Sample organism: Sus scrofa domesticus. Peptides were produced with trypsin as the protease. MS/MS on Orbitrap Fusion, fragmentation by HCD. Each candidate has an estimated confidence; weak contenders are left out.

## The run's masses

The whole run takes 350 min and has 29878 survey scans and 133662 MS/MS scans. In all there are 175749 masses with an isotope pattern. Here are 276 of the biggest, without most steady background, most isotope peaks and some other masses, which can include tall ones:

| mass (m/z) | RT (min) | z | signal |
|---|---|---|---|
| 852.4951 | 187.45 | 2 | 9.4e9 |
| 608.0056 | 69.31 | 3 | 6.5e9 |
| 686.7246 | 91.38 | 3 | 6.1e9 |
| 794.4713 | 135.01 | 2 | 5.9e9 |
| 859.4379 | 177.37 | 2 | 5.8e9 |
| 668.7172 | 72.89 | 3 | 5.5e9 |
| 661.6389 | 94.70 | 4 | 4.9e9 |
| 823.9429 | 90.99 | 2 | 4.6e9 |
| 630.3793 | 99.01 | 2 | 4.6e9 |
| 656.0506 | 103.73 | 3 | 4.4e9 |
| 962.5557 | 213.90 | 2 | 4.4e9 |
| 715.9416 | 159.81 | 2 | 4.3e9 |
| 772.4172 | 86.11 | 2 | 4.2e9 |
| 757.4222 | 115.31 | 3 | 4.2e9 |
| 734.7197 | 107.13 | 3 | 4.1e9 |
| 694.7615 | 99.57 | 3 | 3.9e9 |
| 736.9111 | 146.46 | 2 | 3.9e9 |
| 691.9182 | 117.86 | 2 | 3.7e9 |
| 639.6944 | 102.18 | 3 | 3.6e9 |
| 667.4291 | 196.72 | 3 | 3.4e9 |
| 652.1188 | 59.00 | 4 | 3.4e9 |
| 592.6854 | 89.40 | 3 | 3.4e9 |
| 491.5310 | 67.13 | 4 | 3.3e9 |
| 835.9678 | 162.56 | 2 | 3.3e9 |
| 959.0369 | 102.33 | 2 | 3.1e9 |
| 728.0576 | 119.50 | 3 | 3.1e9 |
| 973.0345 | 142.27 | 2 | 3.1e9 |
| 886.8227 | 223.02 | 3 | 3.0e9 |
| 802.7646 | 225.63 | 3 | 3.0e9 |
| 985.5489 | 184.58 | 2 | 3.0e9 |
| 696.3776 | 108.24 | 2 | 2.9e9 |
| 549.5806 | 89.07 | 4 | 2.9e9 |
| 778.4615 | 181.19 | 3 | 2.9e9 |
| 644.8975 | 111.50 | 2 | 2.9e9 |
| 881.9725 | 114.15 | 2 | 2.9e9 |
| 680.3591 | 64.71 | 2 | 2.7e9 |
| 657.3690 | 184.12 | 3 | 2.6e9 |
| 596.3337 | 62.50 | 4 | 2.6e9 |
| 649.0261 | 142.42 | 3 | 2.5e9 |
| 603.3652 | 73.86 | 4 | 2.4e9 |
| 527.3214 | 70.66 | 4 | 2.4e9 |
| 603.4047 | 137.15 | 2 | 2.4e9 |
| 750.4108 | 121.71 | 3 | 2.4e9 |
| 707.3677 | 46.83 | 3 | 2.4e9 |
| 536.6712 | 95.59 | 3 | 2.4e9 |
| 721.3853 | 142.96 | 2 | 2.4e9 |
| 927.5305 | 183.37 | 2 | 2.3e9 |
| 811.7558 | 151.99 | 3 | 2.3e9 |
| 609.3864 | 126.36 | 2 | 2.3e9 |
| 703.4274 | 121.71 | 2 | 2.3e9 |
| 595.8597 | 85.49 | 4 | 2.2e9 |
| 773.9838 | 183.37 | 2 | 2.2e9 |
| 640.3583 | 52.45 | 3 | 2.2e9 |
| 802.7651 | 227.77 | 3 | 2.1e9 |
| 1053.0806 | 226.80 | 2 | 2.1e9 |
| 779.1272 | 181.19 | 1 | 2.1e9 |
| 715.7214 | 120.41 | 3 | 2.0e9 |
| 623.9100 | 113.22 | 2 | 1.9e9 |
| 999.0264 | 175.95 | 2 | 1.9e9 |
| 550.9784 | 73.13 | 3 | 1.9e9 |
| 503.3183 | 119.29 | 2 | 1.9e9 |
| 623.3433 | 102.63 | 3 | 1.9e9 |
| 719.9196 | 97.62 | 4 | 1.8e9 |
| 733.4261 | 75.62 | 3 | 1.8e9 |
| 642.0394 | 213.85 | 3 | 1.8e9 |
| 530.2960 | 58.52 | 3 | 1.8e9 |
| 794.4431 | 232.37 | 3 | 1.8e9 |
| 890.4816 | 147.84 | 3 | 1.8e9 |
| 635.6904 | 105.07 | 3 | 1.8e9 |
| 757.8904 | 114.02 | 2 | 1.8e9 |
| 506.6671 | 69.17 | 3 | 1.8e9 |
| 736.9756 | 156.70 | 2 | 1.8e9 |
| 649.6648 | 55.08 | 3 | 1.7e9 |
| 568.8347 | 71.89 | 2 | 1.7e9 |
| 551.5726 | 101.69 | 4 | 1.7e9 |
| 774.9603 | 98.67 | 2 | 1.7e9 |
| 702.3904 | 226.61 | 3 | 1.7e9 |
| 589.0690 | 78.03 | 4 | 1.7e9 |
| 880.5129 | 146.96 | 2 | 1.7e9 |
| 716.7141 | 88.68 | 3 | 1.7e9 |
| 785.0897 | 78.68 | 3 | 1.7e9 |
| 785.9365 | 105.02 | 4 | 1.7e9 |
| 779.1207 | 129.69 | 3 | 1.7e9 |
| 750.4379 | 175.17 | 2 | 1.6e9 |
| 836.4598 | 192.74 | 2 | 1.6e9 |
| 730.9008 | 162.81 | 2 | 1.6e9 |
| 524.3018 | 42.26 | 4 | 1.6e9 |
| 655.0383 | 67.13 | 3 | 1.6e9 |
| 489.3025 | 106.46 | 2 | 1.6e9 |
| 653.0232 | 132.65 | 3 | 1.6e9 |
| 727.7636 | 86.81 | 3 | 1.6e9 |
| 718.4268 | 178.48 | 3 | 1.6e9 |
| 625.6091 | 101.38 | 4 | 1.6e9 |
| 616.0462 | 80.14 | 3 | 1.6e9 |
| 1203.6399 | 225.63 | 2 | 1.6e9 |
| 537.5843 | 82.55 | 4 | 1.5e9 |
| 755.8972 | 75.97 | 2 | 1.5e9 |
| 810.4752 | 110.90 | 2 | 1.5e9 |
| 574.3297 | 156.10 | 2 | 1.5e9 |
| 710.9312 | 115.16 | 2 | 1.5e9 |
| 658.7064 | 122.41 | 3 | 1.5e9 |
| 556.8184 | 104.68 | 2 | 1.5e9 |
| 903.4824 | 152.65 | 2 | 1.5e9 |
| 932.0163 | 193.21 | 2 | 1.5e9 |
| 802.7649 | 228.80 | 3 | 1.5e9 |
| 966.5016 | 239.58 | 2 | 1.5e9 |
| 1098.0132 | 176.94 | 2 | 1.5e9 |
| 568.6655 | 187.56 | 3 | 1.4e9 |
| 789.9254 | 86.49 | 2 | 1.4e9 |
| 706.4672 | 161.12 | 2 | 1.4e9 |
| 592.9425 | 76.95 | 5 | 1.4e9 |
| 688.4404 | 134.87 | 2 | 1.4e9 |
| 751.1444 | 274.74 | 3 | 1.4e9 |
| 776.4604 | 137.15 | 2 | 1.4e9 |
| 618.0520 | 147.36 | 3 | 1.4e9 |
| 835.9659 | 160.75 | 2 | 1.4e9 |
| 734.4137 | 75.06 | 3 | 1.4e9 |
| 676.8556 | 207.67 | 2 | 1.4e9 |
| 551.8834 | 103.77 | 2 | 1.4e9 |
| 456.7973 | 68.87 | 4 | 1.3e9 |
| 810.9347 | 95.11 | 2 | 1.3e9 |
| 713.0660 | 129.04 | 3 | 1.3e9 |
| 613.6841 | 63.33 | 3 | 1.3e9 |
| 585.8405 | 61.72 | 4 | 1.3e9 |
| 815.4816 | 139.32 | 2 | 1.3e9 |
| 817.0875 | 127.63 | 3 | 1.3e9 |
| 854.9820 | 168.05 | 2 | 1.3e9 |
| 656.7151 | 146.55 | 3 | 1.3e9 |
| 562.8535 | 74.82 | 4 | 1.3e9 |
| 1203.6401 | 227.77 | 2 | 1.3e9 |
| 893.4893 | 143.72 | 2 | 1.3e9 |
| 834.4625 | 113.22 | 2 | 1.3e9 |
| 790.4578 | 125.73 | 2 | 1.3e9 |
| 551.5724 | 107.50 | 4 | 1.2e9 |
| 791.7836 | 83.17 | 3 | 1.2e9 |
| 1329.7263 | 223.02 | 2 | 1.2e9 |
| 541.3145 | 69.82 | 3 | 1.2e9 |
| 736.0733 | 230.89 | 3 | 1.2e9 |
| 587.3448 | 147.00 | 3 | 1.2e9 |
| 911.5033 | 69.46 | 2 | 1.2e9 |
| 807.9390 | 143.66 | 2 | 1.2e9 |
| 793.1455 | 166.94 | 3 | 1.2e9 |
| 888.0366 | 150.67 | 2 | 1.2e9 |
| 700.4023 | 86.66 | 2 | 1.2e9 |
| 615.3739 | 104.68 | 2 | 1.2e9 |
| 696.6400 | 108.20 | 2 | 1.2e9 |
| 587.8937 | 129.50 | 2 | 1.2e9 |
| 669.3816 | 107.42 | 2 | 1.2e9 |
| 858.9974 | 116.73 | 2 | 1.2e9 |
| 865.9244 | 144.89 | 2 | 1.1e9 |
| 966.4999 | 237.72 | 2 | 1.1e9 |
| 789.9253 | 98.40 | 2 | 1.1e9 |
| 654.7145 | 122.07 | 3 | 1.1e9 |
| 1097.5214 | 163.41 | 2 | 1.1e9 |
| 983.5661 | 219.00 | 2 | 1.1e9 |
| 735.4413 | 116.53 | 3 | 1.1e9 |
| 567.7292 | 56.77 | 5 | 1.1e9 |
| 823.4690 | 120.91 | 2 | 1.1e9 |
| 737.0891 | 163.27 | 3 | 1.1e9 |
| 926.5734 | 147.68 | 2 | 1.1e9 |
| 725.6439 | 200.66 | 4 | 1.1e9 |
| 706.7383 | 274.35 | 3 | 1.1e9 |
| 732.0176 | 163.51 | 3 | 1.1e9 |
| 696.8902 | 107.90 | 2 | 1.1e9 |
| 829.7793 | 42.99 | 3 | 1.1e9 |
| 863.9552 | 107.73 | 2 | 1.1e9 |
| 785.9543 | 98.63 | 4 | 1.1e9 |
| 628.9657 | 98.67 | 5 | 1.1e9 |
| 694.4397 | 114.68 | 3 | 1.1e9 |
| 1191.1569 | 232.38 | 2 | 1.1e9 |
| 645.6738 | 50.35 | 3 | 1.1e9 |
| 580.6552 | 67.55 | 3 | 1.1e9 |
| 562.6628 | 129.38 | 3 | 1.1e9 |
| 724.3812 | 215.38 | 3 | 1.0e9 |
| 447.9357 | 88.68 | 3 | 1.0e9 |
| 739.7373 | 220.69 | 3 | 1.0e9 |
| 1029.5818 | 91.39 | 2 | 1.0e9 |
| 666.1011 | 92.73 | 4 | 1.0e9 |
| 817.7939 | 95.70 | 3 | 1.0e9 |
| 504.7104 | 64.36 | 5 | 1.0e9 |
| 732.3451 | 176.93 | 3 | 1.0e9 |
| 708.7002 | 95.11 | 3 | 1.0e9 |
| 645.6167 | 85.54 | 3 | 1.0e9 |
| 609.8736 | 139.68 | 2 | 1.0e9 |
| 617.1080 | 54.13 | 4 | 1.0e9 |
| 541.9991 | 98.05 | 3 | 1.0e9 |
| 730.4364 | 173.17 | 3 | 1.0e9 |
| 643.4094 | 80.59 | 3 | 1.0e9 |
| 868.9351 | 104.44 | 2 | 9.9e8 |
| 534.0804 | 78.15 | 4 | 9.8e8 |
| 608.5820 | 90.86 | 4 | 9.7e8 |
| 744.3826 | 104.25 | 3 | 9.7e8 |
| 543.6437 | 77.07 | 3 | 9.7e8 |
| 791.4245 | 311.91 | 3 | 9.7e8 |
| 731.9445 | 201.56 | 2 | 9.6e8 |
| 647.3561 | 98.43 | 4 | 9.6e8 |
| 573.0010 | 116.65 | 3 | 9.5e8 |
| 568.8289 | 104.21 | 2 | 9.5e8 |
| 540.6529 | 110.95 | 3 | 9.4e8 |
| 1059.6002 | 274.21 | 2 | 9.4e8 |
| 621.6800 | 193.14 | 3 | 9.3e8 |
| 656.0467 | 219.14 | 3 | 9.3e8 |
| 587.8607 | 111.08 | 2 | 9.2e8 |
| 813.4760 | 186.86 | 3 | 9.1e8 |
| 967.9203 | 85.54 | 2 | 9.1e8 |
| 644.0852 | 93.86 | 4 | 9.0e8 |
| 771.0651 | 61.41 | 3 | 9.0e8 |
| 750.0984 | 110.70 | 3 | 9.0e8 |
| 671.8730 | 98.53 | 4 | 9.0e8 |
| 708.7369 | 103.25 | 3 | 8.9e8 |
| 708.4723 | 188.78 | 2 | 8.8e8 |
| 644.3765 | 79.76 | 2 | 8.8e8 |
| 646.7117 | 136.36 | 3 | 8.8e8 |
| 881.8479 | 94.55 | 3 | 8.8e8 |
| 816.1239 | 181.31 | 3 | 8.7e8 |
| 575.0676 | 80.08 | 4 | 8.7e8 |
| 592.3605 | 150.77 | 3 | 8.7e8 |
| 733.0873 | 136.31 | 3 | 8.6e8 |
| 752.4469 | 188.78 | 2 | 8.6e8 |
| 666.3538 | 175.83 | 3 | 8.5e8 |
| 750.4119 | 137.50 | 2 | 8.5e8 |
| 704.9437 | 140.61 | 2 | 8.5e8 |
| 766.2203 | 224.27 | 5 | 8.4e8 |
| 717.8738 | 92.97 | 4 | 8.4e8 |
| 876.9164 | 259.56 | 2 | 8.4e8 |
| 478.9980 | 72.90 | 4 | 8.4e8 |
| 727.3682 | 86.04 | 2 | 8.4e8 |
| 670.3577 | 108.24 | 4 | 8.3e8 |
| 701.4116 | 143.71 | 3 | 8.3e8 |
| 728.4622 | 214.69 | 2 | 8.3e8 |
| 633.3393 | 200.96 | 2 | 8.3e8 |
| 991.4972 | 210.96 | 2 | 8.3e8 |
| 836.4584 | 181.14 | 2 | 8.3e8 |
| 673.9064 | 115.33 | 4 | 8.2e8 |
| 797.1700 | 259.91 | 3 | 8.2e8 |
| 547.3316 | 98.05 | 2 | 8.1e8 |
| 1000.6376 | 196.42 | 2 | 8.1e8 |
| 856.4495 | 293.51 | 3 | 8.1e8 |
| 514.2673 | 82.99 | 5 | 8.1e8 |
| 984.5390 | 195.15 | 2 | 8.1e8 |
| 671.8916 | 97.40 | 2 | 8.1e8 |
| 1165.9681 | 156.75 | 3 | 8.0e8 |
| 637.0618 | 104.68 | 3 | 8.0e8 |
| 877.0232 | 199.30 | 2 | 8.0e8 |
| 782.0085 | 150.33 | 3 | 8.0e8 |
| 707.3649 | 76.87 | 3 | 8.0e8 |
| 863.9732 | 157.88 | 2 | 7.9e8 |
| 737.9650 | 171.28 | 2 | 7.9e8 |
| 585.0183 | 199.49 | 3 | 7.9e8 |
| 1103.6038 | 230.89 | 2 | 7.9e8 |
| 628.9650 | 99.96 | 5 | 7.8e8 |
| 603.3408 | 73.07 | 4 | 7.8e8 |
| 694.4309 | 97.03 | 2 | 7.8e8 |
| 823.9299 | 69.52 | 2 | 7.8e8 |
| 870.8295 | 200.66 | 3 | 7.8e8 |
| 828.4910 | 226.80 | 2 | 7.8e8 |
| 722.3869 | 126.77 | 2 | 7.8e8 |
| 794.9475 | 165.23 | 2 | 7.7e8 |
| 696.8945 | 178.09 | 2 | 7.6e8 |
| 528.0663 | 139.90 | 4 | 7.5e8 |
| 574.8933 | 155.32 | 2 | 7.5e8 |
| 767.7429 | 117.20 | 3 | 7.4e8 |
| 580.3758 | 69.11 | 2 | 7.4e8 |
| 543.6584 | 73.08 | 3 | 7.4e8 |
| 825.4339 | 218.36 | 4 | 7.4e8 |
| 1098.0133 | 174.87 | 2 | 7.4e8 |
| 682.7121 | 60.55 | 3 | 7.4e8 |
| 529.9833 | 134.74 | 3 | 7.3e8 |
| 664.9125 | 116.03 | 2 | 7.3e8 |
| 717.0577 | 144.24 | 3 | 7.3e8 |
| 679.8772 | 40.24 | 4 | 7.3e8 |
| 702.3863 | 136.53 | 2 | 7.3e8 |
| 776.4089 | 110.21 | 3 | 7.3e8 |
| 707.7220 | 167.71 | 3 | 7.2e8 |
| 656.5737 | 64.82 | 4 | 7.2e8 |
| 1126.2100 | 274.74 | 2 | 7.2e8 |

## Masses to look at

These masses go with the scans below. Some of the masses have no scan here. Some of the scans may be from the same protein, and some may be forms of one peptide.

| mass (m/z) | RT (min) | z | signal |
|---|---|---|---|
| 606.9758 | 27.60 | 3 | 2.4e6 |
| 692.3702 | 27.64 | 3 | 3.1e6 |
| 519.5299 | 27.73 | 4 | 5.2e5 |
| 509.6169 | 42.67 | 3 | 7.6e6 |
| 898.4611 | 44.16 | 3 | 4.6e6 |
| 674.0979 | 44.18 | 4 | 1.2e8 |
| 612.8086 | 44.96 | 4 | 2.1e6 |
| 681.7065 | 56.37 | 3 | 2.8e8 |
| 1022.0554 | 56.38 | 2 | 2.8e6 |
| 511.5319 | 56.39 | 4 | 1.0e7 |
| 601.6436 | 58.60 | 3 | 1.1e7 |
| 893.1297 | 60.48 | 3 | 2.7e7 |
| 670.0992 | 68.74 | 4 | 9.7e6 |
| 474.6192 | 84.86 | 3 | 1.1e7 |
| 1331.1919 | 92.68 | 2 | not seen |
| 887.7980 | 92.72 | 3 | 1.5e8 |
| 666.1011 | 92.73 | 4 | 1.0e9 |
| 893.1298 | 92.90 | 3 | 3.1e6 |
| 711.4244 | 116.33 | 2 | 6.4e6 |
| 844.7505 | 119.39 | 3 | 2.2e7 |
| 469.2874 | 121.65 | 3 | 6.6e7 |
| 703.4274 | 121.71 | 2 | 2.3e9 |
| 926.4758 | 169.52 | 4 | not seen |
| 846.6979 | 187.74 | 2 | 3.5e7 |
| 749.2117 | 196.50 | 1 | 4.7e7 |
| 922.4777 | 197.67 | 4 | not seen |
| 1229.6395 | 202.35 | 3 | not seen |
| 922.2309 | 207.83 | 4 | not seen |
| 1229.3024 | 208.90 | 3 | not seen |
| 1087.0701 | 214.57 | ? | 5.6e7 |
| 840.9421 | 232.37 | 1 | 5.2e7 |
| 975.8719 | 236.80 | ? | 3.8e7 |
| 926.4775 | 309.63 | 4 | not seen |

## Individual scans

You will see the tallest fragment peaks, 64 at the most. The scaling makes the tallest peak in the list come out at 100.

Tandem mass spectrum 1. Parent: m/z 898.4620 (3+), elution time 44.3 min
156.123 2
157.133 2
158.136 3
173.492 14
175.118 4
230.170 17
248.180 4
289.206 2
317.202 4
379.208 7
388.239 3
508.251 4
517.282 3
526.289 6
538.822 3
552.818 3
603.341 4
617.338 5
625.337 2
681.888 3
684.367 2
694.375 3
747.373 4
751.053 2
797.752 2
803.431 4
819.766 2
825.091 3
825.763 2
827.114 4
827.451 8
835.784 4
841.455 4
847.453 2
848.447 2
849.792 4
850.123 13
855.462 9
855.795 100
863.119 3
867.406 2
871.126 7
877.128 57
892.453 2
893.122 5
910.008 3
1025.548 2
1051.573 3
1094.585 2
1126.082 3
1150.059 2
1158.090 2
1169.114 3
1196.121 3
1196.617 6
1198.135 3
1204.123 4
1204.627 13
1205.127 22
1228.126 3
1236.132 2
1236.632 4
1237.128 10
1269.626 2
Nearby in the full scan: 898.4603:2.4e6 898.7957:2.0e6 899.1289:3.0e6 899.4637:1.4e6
Likeliest peptide: [TMT6plex]-SAETEK[TMT6plex]EM[Oxidation]ATM[Oxidation]K[TMT6plex]EEFGR (90%)
Peak annotations:
175.118 y1
230.170 intact tag
289.206 a1
317.202 b1
379.208 y3
388.239 b2
508.251 y4
517.282 b3
552.818 b6(2+)
617.338 b7(2+)
747.373 b5
877.128 parent-CH4SO(3+)
892.453 parent-H2O(3+)
1158.090 b14(2+)

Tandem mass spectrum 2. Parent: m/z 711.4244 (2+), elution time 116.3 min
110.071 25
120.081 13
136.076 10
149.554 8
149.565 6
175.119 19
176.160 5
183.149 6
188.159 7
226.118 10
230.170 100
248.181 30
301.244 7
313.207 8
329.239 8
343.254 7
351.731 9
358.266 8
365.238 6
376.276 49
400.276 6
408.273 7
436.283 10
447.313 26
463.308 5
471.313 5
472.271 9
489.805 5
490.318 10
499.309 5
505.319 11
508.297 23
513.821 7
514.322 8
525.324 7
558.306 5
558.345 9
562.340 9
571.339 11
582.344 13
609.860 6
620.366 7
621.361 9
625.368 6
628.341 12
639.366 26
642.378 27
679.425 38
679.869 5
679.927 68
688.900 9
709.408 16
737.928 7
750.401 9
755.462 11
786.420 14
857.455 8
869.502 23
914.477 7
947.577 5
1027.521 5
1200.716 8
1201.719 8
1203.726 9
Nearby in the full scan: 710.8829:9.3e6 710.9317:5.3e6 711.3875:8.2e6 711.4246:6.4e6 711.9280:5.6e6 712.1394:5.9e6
Likeliest peptide: [TMT6plex]-LQLEFDAK[TMT6plex] (85%)
Peak annotations:
120.081 F immonium
230.170 intact tag
343.254 b1
358.266 y1-H2O
376.276 y1
447.313 y2
471.313 b2
562.340 y3
709.408 y4
Probable co-eluting peptide: [TMT6plex]-LEEAGGATSVQIEMNK[TMT6plex] (3+, m/z 712.38): y2 490.318, y3 621.361, y4 750.401, b6 786.420, b7 857.455

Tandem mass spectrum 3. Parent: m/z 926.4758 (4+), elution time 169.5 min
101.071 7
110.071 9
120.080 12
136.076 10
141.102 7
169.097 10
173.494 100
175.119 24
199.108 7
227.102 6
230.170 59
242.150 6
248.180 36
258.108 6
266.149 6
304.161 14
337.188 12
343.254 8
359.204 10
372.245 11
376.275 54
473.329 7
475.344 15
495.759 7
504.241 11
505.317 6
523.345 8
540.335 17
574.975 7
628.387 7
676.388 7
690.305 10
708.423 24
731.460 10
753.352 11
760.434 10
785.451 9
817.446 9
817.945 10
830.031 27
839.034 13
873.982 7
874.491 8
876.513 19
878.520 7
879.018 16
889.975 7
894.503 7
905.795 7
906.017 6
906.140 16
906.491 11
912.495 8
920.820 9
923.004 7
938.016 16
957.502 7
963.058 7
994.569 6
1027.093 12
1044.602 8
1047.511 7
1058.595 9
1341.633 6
Likeliest peptide: [TMT6plex]-M[Oxidation]VSLLQEK[TMT6plex]N[Deamidated]DLQLQVQAEQDNLADAEER (65%); else [TMT6plex]-M[Oxidation]VSLLQ[Deamidated]EK[TMT6plex]NDLQLQVQAEQDNLADAEER (20%)
Peak annotations, taking the likeliest candidate:
101.071 Q immonium
175.119 y1
230.170 intact tag
304.161 y2
504.241 y4
676.388 b4
690.305 y6
817.446 b10(2+)
817.945 b10(2+) M+1
873.982 b11(2+)
874.491 b11(2+) M+1
938.016 b12(2+)
994.569 b13(2+)
1058.595 b14(2+)

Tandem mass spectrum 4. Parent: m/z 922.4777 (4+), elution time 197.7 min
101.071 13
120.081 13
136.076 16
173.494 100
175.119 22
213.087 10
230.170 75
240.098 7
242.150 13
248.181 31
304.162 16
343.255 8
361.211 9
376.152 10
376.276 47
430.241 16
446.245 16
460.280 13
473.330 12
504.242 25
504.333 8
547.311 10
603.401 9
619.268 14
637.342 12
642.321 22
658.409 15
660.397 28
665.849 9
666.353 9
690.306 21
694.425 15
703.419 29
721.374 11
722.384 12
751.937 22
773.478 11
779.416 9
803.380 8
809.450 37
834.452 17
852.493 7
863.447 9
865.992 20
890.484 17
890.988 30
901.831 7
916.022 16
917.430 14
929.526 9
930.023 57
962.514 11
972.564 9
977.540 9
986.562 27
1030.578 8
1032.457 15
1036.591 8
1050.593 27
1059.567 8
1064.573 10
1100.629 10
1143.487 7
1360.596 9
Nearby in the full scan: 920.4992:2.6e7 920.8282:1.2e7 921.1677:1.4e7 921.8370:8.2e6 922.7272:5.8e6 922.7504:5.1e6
Likeliest peptide: [TMT6plex]-MVSLLQEK[TMT6plex]N[Deamidated]DLQLQVQAEQDNLADAEER (98%)
Peak annotations:
101.071 Q immonium
175.119 y1
230.170 intact tag
304.162 y2
361.211 b1
460.280 b2
504.242 y4
547.311 b3
619.268 y5
660.397 b4
690.306 y6
694.425 b8(2+)
751.937 b9(2+)
773.478 b5
809.450 b10(2+)
865.992 b11(2+)
917.430 y8
930.023 b12(2+)
986.562 b13(2+)
1030.578 b7
1032.457 y9
1050.593 b14(2+)
1143.487 y10-NH3
1360.596 y12

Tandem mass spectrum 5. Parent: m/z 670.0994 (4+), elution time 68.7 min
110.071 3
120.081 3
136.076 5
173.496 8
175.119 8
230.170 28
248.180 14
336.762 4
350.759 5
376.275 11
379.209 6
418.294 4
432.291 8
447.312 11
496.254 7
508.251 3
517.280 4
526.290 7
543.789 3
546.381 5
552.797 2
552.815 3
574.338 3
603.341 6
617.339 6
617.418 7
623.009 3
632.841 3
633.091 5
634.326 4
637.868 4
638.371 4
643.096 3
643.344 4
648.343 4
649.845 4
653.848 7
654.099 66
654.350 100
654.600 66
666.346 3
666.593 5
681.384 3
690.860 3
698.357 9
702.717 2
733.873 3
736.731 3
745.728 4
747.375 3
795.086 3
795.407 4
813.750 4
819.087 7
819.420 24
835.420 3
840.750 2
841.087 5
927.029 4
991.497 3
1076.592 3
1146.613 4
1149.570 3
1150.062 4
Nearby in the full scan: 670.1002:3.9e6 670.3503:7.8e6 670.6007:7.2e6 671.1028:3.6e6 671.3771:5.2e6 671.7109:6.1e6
Compared with scan 1, this peptide measures about 16.00 Da lighter. Shared peaks include scan 1's b3, b5, b6(2+), b7(2+), y1, y3 and y4.
Likeliest peptide: [TMT6plex]-SAETEK[TMT6plex]EM[Oxidation]ATMK[TMT6plex]EEFGR (75%); else [TMT6plex]-SAETEK[TMT6plex]EMATM[Oxidation]K[TMT6plex]EEFGR (15%)
Peak annotations, taking the likeliest candidate:
120.081 F immonium
175.119 y1
230.170 intact tag
379.209 y3
508.251 y4
517.280 b3
552.815 b6(2+)
617.339 b7(2+)
654.099 parent-CH4SO(4+)
654.350 parent-CH4SO(4+) M+1
654.600 parent-CH4SO(4+) M+2
690.860 b8(2+)
747.375 b5

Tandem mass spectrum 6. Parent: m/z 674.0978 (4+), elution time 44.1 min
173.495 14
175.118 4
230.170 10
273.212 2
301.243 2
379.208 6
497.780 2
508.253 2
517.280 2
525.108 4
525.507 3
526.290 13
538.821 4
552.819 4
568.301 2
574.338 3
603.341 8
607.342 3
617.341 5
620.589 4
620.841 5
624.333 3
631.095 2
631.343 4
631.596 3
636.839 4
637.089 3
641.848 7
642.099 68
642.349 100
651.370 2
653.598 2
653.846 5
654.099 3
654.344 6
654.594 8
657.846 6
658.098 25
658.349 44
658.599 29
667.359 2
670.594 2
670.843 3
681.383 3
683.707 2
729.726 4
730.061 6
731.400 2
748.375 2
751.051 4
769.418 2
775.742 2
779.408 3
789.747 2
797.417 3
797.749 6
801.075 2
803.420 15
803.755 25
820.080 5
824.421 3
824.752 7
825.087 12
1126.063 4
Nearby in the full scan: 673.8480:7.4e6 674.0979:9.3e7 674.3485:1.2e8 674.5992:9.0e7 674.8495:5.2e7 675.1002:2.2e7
The same neutral mass as scan 1, in a different charge state and at about the same time. Recurring here: scan 1's b3, b6(2+), b7(2+), y1, y3 and y4.
Likeliest peptide: [TMT6plex]-SAETEK[TMT6plex]EM[Oxidation]ATM[Oxidation]K[TMT6plex]EEFGR (90%)
Peak annotations:
175.118 y1
230.170 intact tag
379.208 y3
497.780 y6(2+)
508.253 y4
517.280 b3
552.819 b6(2+)
617.341 b7(2+)
658.098 parent-CH4SO(4+)
658.349 parent-CH4SO(4+) M+1
658.599 parent-CH4SO(4+) M+2

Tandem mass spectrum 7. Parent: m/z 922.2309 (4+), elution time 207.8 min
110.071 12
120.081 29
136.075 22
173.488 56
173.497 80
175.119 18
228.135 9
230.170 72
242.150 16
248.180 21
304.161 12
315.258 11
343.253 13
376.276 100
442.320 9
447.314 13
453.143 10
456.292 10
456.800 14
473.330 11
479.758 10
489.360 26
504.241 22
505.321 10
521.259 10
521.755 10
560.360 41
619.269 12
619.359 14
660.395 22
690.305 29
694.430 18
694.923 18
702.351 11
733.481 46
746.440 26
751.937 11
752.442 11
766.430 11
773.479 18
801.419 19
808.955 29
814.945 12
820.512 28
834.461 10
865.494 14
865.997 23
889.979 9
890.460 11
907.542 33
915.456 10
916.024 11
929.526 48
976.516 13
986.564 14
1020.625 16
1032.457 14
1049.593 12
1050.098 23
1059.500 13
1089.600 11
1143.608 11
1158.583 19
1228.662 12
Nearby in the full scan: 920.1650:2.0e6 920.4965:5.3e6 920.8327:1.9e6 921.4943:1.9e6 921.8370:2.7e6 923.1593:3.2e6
Compared with scan 4, this peptide measures about 0.99 Da lighter. Recurring here: scan 4's b4, b5, y1, y2, y4, y5, y6 and y9. Shifted by that mass, divided by the ion's charge: scan 4's b10(2+) to 808.955, b11(2+) to 865.494, b12(2+) to 929.526, b14(2+) to 1050.098.
Likeliest peptide: [TMT6plex]-MVSLLQEK[TMT6plex]NDLQLQVQAEQDNLADAEER (90%)
Peak annotations:
175.119 y1
230.170 intact tag
304.161 y2
504.241 y4
619.269 y5
660.395 b4
690.305 y6
773.479 b5
808.955 b10(2+)
865.494 b11(2+)
865.997 b11(2+) M+1
929.526 b12(2+)
1032.457 y9
1050.098 b14(2+)

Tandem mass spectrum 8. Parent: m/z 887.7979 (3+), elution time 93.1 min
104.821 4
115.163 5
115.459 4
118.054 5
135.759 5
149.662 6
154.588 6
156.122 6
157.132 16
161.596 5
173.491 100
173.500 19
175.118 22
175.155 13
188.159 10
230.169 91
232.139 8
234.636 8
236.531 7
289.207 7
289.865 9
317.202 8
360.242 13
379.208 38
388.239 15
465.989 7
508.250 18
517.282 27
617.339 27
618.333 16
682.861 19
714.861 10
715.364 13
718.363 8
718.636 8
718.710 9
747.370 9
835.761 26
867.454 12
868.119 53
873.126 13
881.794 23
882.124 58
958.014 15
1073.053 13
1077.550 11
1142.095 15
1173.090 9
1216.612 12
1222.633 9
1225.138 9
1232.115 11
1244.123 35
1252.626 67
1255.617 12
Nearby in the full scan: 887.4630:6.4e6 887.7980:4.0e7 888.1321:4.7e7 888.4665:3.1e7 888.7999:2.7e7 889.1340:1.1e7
Relative to scan 6, the neutral mass is about 31.99 Da lighter. Recurring here: scan 6's b3, b7(2+), y1, y3 and y4.
Likeliest peptide: [TMT6plex]-SAETEK[TMT6plex]EMATMK[TMT6plex]EEFGR (99%)
Peak annotations:
175.118 y1
230.169 intact tag
232.139 y2
289.207 a1
317.202 b1
360.242 a2
379.208 y3
388.239 b2
508.250 y4
517.282 b3
617.339 b7(2+)
618.333 b4
682.861 b8(2+)
714.861 y10(2+)
715.364 y10(2+) M+1
747.370 b5
881.794 parent-H2O(3+)
882.124 parent-NH3(3+)
958.014 y12(2+)
1073.053 y14(2+)
1142.095 b14(2+)
1173.090 y16(2+)

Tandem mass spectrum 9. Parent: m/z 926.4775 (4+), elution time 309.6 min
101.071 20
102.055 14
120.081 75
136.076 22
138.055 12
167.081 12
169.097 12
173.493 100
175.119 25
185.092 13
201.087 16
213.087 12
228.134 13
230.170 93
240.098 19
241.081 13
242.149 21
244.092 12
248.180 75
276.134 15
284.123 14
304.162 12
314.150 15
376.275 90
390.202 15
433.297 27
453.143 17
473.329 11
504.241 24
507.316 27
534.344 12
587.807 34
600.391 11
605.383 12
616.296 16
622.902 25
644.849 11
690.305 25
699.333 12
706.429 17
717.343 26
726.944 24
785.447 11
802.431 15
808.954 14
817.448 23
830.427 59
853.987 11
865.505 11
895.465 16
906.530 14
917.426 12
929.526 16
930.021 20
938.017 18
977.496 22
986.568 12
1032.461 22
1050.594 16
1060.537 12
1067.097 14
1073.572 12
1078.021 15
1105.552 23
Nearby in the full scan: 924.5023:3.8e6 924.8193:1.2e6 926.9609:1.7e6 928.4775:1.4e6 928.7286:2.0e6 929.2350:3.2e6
Against scan 4, the neutral mass is about 16.00 Da heavier. The peaks in common include scan 4's y1, y2, y4, y6, y8 and y9. Moved by the same mass, divided by the ion's charge: scan 4's b10(2+) to 817.448, b12(2+) to 938.017.
Likeliest peptide: [TMT6plex]-M[Oxidation]VSLLQEK[TMT6plex]N[Deamidated]DLQLQVQAEQDNLADAEER (60%); else [TMT6plex]-M[Oxidation]VSLLQ[Deamidated]EK[TMT6plex]NDLQLQVQAEQDNLADAEER (20%)
Peak annotations, taking the likeliest candidate:
101.071 Q immonium
102.055 E immonium
175.119 y1
230.170 intact tag
304.162 y2
504.241 y4
690.305 y6
817.448 b10(2+)
917.426 y8
938.017 b12(2+)
1032.461 y9

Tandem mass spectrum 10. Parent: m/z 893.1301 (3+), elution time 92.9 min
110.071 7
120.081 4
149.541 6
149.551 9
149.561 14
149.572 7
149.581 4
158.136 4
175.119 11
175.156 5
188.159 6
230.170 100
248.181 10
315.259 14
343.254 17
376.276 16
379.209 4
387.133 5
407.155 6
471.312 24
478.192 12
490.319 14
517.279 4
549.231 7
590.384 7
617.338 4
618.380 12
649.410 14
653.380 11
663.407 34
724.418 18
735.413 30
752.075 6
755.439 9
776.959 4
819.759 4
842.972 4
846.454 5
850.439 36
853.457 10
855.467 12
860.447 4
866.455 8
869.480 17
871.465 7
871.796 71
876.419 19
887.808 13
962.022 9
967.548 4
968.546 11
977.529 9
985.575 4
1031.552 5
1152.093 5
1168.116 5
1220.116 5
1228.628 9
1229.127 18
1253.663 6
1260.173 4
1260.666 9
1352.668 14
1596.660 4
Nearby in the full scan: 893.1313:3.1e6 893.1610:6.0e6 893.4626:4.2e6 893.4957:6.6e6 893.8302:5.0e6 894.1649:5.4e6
Relative to scan 6, the neutral mass is about 15.99 Da lighter. The peaks in common include scan 6's b3, b7(2+), y1 and y3.
Likeliest peptide: [TMT6plex]-SAETEK[TMT6plex]EM[Oxidation]ATMK[TMT6plex]EEFGR (55%); else [TMT6plex]-SAETEK[TMT6plex]EMATM[Oxidation]K[TMT6plex]EEFGR (35%)
Peak annotations, taking the likeliest candidate:
120.081 F immonium
175.119 y1
230.170 intact tag
379.209 y3
517.279 b3
617.338 b7(2+)
871.796 parent-CH4SO(3+)
977.529 y6-NH3
Probable co-eluting peptide: [TMT6plex]-LQFHNVK[TMT6plex]PEC[Carbamidomethyl]LEAYNK[TMT6plex] (3+, m/z 893.16): y1 376.276, b2 471.312, y2 490.319, b3 618.380, y3 653.380, y4 724.418, b4 755.439, y5 853.457, b5 869.480, b6 968.546, y9 1352.668

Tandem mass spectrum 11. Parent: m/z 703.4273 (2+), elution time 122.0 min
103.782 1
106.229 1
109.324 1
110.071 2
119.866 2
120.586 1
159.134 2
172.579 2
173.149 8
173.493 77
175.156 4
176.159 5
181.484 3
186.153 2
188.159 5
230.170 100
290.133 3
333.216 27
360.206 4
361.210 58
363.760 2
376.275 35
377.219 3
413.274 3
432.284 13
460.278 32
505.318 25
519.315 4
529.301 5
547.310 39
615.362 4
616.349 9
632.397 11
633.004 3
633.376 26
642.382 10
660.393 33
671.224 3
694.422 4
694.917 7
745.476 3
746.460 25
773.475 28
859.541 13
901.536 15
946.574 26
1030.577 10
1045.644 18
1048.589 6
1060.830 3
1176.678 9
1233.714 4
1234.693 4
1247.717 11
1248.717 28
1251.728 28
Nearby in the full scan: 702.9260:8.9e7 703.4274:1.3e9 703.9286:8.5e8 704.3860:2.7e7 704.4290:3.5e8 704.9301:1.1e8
Compared with scan 4, this peptide measures about 2281.04 Da lighter. The peaks in common include that scan's b1, b2, b3, b4, b5 and b7.
Likeliest peptide: [TMT6plex]-MVSLLQEK[TMT6plex] (99%)
Peak annotations:
230.170 intact tag
333.216 a1
361.210 b1
376.275 y1
413.274 VSLL internal
432.284 a2
460.278 b2
505.318 y2
519.315 a3
529.301 b3-H2O
547.310 b3
615.362 y3-H2O
616.349 y3-NH3
632.397 a4
633.376 y3
642.382 b4-H2O
660.393 b4
694.422 parent-H2O(2+)
694.917 parent-NH3(2+)
746.460 y4
773.475 b5
859.541 y5
901.536 b6
946.574 y6
1030.577 b7
1045.644 y7

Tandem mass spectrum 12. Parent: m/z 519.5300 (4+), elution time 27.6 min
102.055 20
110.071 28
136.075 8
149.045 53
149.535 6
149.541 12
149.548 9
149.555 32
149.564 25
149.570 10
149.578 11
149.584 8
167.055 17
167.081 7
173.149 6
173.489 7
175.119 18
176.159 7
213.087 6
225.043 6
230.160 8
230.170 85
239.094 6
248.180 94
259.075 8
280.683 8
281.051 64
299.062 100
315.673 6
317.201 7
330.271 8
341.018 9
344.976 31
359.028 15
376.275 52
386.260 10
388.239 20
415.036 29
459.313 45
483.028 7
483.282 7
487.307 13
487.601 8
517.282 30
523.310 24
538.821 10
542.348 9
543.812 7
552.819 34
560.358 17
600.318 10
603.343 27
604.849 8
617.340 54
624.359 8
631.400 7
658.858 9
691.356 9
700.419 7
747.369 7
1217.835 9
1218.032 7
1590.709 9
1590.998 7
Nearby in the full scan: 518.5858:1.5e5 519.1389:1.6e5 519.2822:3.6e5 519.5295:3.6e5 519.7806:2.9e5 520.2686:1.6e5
Against scan 6, the neutral mass is about 618.27 Da lighter. Recurring here: scan 6's b3, b6(2+) and b7(2+).
Likeliest peptide: [TMT6plex]-SAETEK[TMT6plex]EM[Oxidation]ATM[Oxidation]K[TMT6plex] (99%)
Peak annotations:
102.055 E immonium
230.170 intact tag
317.201 b1
376.275 y1
388.239 b2
459.313 y2-CH4SO
517.282 b3
523.310 y2
543.812 b6-H2O(2+)
552.819 b6(2+)
560.358 y3-CH4SO
600.318 b4-H2O
617.340 b7(2+)
624.359 y3
631.400 y4-CH4SO
747.369 b5

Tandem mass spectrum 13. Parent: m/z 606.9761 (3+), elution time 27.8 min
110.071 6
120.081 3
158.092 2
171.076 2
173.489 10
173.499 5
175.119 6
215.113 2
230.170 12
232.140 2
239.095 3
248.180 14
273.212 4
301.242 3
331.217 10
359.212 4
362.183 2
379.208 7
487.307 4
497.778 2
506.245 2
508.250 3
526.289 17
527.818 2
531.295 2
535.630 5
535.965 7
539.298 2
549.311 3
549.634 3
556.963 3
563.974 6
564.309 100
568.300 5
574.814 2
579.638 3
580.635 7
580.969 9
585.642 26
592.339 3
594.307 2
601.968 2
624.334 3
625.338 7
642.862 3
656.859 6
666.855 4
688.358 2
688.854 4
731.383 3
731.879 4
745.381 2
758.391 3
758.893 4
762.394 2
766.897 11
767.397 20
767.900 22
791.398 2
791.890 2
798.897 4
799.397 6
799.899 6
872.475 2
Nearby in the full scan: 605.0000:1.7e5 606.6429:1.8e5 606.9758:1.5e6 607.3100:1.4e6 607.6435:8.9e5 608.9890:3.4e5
Against scan 6, this peptide measures about 874.46 Da lighter. Recurring here: that scan's y1, y3, y4 and y6(2+).
Likeliest peptide: [TMT6plex]-EM[Oxidation]ATM[Oxidation]K[TMT6plex]EEFGR (90%)
Peak annotations:
120.081 F immonium
158.092 y1-NH3
175.119 y1
215.113 y2-NH3
230.170 intact tag
232.140 y2
331.217 a1
359.212 b1
362.183 y3-NH3
379.208 y3
497.778 y6(2+)
506.245 b2
508.250 y4
585.642 parent-CH4SO(3+)

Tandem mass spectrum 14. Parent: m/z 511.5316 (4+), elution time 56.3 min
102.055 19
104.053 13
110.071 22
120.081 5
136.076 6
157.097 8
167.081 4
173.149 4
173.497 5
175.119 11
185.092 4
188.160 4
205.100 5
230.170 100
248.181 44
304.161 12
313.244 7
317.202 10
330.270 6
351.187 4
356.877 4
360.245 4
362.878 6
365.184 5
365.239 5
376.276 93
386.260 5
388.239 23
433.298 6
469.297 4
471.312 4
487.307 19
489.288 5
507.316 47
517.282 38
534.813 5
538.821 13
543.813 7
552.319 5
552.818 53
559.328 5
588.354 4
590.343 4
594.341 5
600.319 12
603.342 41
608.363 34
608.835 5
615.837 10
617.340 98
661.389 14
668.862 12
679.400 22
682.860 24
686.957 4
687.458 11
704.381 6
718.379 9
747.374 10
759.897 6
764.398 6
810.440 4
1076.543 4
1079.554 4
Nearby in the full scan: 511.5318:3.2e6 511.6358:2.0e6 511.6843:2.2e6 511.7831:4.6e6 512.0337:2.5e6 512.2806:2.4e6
Compared with scan 12, this peptide measures about 31.99 Da lighter. Recurring here: that scan's b1, b2, b3, b5, b6(2+), b7(2+) and y1.
Likeliest peptide: [TMT6plex]-SAETEK[TMT6plex]EMATMK[TMT6plex] (99%)
Peak annotations:
102.055 E immonium
104.053 M immonium
230.170 intact tag
317.202 b1
360.245 a2
376.276 y1
388.239 b2
469.297 EK[TMT6plex]-H2O internal
487.307 EK[TMT6plex] internal
489.288 a3
507.316 y2
517.282 b3
543.813 b6-H2O(2+)
552.818 b6(2+)
588.354 TEK[TMT6plex] internal
600.319 b4-H2O
608.363 y3
617.340 b7(2+)
661.389 y4-H2O
679.400 y4
682.860 b8(2+)
718.379 b9(2+)
747.374 b5
759.897 b10-H2O(2+)
810.440 y5

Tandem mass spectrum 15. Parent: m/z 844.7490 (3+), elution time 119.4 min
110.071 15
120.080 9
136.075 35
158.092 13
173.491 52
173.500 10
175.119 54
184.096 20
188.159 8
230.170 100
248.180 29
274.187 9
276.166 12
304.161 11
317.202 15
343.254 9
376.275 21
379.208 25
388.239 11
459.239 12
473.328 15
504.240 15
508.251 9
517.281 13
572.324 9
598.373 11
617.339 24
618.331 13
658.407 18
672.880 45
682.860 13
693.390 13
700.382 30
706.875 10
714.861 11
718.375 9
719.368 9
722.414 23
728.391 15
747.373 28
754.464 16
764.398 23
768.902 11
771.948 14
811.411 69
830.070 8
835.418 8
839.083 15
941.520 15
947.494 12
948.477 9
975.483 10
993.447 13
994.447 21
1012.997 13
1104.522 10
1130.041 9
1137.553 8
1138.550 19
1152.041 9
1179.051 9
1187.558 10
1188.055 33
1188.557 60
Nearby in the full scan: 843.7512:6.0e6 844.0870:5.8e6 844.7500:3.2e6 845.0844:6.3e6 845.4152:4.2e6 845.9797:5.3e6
Against scan 8, this peptide measures about 129.15 Da lighter. The peaks in common include scan 8's b3, b4, b5, b7(2+), b8(2+), y1, y3 and y4.
Likeliest peptide: [TMT6plex]-SAETEK[TMT6plex]EMATMK[Succinyl]EEFGR (75%)
Peak annotations:
120.080 F immonium
158.092 y1-NH3
175.119 y1
230.170 intact tag
317.202 b1
379.208 y3
388.239 b2
508.251 y4
517.281 b3
617.339 b7(2+)
618.331 b4
682.860 b8(2+)
718.375 b9(2+)
747.373 b5
768.902 b10(2+)
948.477 b12(2+)
1012.997 b13(2+)

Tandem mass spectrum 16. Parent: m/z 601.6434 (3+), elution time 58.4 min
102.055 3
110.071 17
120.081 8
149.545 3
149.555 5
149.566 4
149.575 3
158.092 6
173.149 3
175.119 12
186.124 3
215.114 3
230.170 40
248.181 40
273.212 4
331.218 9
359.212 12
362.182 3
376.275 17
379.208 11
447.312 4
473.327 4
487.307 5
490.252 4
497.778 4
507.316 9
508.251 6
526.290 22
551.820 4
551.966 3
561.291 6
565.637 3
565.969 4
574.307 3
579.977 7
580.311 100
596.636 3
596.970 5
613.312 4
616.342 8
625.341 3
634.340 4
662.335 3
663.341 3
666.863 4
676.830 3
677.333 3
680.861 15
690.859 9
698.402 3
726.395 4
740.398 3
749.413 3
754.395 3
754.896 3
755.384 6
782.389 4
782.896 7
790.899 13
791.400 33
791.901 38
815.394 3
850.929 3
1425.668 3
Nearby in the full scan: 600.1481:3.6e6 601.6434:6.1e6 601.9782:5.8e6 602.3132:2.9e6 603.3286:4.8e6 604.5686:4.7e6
Against scan 13, this peptide measures about 16.00 Da lighter. Recurring here: that scan's b1, y1, y3, y4 and y6(2+). Moved by the same mass: that scan's b2 to 490.252.
Likeliest peptide: [TMT6plex]-EMATM[Oxidation]K[TMT6plex]EEFGR (99%)
Peak annotations:
102.055 E immonium
120.081 F immonium
158.092 y1-NH3
175.119 y1
215.114 y2-NH3
230.170 intact tag
331.218 a1
359.212 b1
362.182 y3-NH3
379.208 y3
490.252 b2
497.778 y6(2+)
508.251 y4
561.291 b3
580.311 parent-CH4SO(3+)
613.312 y8-NH3(2+)
634.340 a4
662.335 b4

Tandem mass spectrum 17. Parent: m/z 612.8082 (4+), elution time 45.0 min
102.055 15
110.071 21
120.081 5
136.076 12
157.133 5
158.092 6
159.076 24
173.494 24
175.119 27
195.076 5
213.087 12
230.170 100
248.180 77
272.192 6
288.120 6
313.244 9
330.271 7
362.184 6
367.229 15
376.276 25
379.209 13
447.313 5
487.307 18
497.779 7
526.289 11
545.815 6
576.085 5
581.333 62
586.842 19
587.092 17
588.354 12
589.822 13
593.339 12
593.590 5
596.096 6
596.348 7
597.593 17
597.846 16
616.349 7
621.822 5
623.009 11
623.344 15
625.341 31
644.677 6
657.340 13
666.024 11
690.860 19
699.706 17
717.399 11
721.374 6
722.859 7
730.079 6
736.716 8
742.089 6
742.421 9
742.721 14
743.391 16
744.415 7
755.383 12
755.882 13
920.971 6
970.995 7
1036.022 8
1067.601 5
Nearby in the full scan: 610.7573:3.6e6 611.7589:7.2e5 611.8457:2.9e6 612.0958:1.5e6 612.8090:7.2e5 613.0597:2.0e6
Against scan 6, this peptide measures about 245.16 Da lighter. Shared peaks include that scan's y1, y3 and y6(2+).
Likeliest peptide: SAETEK[TMT6plex]EMATM[Oxidation]K[TMT6plex]EEFGR (90%)
Peak annotations:
102.055 E immonium
120.081 F immonium
158.092 y1-NH3
159.076 b2
175.119 y1
230.170 intact tag
288.120 b3
362.184 y3-NH3
379.209 y3
497.779 y6(2+)
589.822 y8-CH4SO(2+)
621.822 y8(2+)
625.341 y9-CH4SO(2+)
657.340 y9(2+)
690.860 y10-CH4SO(2+)
722.859 y10(2+)
970.995 b13(2+)

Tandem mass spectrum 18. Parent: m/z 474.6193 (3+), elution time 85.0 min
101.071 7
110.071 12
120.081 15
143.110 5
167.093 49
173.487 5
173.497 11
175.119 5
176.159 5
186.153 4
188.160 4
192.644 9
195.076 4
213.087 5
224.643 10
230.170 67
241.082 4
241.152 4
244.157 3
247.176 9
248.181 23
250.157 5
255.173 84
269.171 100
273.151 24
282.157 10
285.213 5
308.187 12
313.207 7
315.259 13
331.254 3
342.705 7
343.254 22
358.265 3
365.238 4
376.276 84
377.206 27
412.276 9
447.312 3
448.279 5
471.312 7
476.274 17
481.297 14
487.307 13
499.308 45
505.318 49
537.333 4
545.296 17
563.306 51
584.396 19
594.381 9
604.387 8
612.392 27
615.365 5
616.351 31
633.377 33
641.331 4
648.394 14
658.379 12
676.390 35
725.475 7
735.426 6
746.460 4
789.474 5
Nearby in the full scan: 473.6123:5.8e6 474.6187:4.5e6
Against scan 11, this peptide measures about 16.00 Da heavier. Shared peaks include scan 11's y1, y2, y3 and y4. Shifted by that mass: that scan's b1 to 377.206, b2 to 476.274, b3 to 563.306, b4 to 676.390, b5 to 789.474.
Likeliest peptide: [TMT6plex]-M[Oxidation]VSLLQEK[TMT6plex] (99%)
Peak annotations:
101.071 Q immonium
230.170 intact tag
244.157 y2-H2O(2+)
308.187 y3-H2O(2+)
358.265 y1-H2O
376.276 y1
377.206 b1
412.276 b2-CH4SO
448.279 a2
476.274 b2
487.307 y2-H2O
499.308 b3-CH4SO
505.318 y2
545.296 b3-H2O
563.306 b3
612.392 b4-CH4SO
615.365 y3-H2O
616.351 y3-NH3
633.377 y3
648.394 a4
658.379 b4-H2O
676.390 b4
725.475 b5-CH4SO
746.460 y4
789.474 b5

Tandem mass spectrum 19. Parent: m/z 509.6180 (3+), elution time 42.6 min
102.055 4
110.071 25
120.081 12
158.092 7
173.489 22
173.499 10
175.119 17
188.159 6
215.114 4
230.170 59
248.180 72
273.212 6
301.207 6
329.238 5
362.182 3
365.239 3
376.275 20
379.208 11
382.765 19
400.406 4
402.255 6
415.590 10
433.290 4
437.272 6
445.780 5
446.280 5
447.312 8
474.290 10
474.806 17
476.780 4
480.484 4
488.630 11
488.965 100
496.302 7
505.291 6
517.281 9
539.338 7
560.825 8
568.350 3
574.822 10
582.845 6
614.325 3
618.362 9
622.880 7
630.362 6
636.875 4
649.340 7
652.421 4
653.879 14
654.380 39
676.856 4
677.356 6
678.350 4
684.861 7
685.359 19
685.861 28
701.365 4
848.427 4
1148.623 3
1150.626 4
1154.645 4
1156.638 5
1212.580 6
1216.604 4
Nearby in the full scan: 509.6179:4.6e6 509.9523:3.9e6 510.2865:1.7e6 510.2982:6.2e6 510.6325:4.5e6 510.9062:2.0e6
Against scan 8, this peptide measures about 1134.54 Da lighter. Shared peaks include that scan's y1 and y3. Shifted by that mass, divided by the ion's charge: that scan's b14(2+) to 574.822 (b6(2+) here).
Likeliest peptide: [TMT6plex]-ATMK[TMT6plex]EEFGR (75%)
Peak annotations:
102.055 E immonium
120.081 F immonium
158.092 y1-NH3
175.119 y1
215.114 y2-NH3
230.170 intact tag
273.212 a1
301.207 b1
362.182 y3-NH3
379.208 y3
402.255 b2
445.780 b4(2+)
446.280 b4(2+) M+1
574.822 b6(2+)

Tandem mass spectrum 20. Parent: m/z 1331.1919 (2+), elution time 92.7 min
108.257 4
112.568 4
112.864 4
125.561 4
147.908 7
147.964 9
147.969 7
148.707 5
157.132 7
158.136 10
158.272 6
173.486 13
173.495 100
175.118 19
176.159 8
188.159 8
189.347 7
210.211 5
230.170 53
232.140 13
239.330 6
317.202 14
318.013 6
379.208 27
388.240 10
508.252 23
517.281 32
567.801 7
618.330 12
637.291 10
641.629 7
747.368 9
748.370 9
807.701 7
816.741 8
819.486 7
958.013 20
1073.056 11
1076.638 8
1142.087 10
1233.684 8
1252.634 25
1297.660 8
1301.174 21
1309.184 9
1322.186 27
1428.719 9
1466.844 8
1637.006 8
Same neutral mass as scan 8, at another charge and at about the same time. The peaks in common include that scan's b5, b14(2+), y1, y2, y3, y4, y12(2+) and y14(2+).
Likeliest peptide: [TMT6plex]-SAETEK[TMT6plex]EMATMK[TMT6plex]EEFGR (99%)
Peak annotations:
175.118 y1
230.170 intact tag
232.140 y2
317.202 b1
379.208 y3
388.240 b2
508.252 y4
517.281 b3
618.330 b4
637.291 y5
747.368 b5
958.013 y12(2+)
1073.056 y14(2+)
1142.087 b14(2+)
1233.684 b7
1297.660 y9
1322.186 parent-H2O(2+)
1428.719 y10

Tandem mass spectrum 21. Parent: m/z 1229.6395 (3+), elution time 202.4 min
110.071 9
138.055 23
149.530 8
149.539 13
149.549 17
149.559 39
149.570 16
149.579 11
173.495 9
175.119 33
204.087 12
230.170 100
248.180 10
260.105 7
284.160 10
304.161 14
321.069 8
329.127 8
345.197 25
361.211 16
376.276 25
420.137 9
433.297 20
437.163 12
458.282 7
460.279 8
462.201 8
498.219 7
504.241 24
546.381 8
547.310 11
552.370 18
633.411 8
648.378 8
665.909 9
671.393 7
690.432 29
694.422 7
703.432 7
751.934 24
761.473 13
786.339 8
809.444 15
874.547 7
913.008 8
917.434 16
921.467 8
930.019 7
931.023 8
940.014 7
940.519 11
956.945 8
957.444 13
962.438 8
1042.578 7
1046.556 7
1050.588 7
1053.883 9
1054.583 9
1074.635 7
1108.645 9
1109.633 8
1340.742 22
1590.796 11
Same neutral mass as scan 4, in a different charge state, but 5 min later. Shared peaks include that scan's b9(2+), b10(2+), b12(2+), b14(2+), y1, y2, y4 and y8.
Likeliest peptide: [TMT6plex]-MVSLLQEK[TMT6plex]N[Deamidated]DLQLQVQAEQDNLADAEER (85%)
Peak annotations:
175.119 y1
230.170 intact tag
304.161 y2
361.211 b1
460.279 b2
504.241 y4
547.310 b3
694.422 b8(2+)
751.934 b9(2+)
809.444 b10(2+)
917.434 y8
930.019 b12(2+)
1050.588 b14(2+)

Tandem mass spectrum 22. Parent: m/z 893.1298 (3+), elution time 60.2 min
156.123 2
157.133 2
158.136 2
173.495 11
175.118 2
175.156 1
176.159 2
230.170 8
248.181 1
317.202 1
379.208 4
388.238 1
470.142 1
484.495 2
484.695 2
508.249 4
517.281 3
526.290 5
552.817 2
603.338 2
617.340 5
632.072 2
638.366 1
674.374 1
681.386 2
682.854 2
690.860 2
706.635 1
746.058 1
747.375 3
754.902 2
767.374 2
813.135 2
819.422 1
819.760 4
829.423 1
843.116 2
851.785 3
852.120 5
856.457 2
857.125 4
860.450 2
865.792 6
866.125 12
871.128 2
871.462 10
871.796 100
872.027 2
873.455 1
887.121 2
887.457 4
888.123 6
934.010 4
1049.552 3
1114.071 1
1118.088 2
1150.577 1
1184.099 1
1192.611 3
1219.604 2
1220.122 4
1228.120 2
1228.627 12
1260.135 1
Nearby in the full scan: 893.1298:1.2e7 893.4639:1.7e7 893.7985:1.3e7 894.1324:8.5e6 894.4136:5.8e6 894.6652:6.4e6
Relative to scan 6, this peptide measures about 15.99 Da lighter. Recurring here: that scan's b3, b6(2+), b7(2+), y1, y3 and y4.
Likeliest peptide: [TMT6plex]-SAETEK[TMT6plex]EM[Oxidation]ATMK[TMT6plex]EEFGR (50%); else [TMT6plex]-SAETEK[TMT6plex]EMATM[Oxidation]K[TMT6plex]EEFGR (40%)
Peak annotations, taking the likeliest candidate:
175.118 y1
230.170 intact tag
317.202 b1
379.208 y3
388.238 b2
508.249 y4
517.281 b3
552.817 b6(2+)
617.340 b7(2+)
690.860 b8(2+)
747.375 b5
871.796 parent-CH4SO(3+)
887.121 parent-H2O(3+)
887.457 parent-NH3(3+)

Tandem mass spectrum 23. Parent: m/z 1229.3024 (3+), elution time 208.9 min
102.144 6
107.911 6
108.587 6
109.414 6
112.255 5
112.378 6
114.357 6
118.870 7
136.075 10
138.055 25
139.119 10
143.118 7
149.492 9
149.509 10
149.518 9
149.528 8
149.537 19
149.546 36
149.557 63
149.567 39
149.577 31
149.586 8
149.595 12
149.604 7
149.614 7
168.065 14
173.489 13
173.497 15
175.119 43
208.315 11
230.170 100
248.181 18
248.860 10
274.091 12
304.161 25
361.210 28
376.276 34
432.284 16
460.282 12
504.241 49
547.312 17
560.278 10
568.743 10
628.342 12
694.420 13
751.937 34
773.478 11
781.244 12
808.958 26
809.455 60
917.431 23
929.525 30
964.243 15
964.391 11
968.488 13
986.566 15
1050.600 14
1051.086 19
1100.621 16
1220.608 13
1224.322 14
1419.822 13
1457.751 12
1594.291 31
The same neutral mass as scan 7, at another charge. Recurring here: scan 7's b5, b10(2+), b12(2+), y1, y2 and y4.
Likeliest peptide: [TMT6plex]-MVSLLQEK[TMT6plex]NDLQLQVQAEQDNLADAEER (90%)
Peak annotations:
175.119 y1
230.170 intact tag
304.161 y2
361.210 b1
432.284 a2
460.282 b2
504.241 y4
547.312 b3
694.420 b8(2+)
773.478 b5
808.958 b10(2+)
917.431 y8
929.525 b12(2+)

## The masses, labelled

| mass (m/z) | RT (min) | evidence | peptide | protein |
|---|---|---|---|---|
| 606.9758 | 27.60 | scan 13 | [TMT6plex]-EM[Oxidation]ATM[Oxidation]K[TMT6plex]EEFGR | MYH7 |
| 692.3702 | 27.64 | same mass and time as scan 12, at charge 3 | [TMT6plex]-SAETEK[TMT6plex]EM[Oxidation]ATM[Oxidation]K[TMT6plex] | MYH7 |
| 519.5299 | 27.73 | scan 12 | [TMT6plex]-SAETEK[TMT6plex]EM[Oxidation]ATM[Oxidation]K[TMT6plex] | MYH7 |
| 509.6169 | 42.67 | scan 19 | [TMT6plex]-ATMK[TMT6plex]EEFGR (uncertain) | MYH7, if the peptide is right |
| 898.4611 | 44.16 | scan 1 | [TMT6plex]-SAETEK[TMT6plex]EM[Oxidation]ATM[Oxidation]K[TMT6plex]EEFGR | MYH7 |
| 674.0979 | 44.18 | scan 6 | [TMT6plex]-SAETEK[TMT6plex]EM[Oxidation]ATM[Oxidation]K[TMT6plex]EEFGR | MYH7 |
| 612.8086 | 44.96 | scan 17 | SAETEK[TMT6plex]EMATM[Oxidation]K[TMT6plex]EEFGR | MYH7 |
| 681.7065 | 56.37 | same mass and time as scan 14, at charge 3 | [TMT6plex]-SAETEK[TMT6plex]EMATMK[TMT6plex] | MYH7 |
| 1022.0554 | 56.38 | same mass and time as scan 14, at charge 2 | [TMT6plex]-SAETEK[TMT6plex]EMATMK[TMT6plex] | MYH7 |
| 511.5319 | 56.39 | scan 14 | [TMT6plex]-SAETEK[TMT6plex]EMATMK[TMT6plex] | MYH7 |
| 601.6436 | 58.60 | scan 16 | [TMT6plex]-EMATM[Oxidation]K[TMT6plex]EEFGR | MYH7 |
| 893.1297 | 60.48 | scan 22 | [TMT6plex]-SAETEK[TMT6plex]EM[Oxidation]ATMK[TMT6plex]EEFGR (site uncertain) | MYH7 |
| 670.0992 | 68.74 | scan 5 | [TMT6plex]-SAETEK[TMT6plex]EM[Oxidation]ATMK[TMT6plex]EEFGR (site uncertain) | MYH7 |
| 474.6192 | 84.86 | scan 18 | [TMT6plex]-M[Oxidation]VSLLQEK[TMT6plex] | MYH7 |
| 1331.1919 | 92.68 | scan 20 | [TMT6plex]-SAETEK[TMT6plex]EMATMK[TMT6plex]EEFGR | MYH7 |
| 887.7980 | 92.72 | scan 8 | [TMT6plex]-SAETEK[TMT6plex]EMATMK[TMT6plex]EEFGR | MYH7 |
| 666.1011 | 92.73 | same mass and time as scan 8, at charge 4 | [TMT6plex]-SAETEK[TMT6plex]EMATMK[TMT6plex]EEFGR | MYH7 |
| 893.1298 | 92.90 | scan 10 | [TMT6plex]-SAETEK[TMT6plex]EM[Oxidation]ATMK[TMT6plex]EEFGR (site uncertain) | MYH7 |
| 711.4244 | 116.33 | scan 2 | [TMT6plex]-LQLEFDAK[TMT6plex] | - |
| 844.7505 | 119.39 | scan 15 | [TMT6plex]-SAETEK[TMT6plex]EMATMK[Succinyl]EEFGR (uncertain) | MYH7, if the peptide is right |
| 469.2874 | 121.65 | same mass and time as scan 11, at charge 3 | [TMT6plex]-MVSLLQEK[TMT6plex] | MYH7 |
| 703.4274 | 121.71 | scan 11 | [TMT6plex]-MVSLLQEK[TMT6plex] | MYH7 |
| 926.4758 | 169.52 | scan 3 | [TMT6plex]-M[Oxidation]VSLLQEK[TMT6plex]N[Deamidated]DLQLQVQAEQDNLADAEER (site uncertain) | MYH7 |
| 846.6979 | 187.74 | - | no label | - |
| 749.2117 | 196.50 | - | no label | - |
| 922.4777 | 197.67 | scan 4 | [TMT6plex]-MVSLLQEK[TMT6plex]N[Deamidated]DLQLQVQAEQDNLADAEER | MYH7 |
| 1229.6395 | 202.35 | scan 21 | [TMT6plex]-MVSLLQEK[TMT6plex]N[Deamidated]DLQLQVQAEQDNLADAEER | MYH7 |
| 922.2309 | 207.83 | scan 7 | [TMT6plex]-MVSLLQEK[TMT6plex]NDLQLQVQAEQDNLADAEER | MYH7 |
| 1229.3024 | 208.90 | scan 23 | [TMT6plex]-MVSLLQEK[TMT6plex]NDLQLQVQAEQDNLADAEER | MYH7 |
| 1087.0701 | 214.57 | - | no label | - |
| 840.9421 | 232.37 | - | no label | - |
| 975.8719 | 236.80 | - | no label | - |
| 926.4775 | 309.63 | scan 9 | [TMT6plex]-M[Oxidation]VSLLQEK[TMT6plex]N[Deamidated]DLQLQVQAEQDNLADAEER (uncertain) | MYH7, if the peptide is right |

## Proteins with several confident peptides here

- Scans 1, 3, 4, 5, 6, 7, 8, 10, 11, 12, 13, 14, 16, 17, 18, 20, 21, 22 and 23: 5 peptides of Myosin-7 (MYH7, P79293). These scans cover residues 842-858 and 877-904 of its 1935 residues. Scans 9, 15 and 19 may belong here too.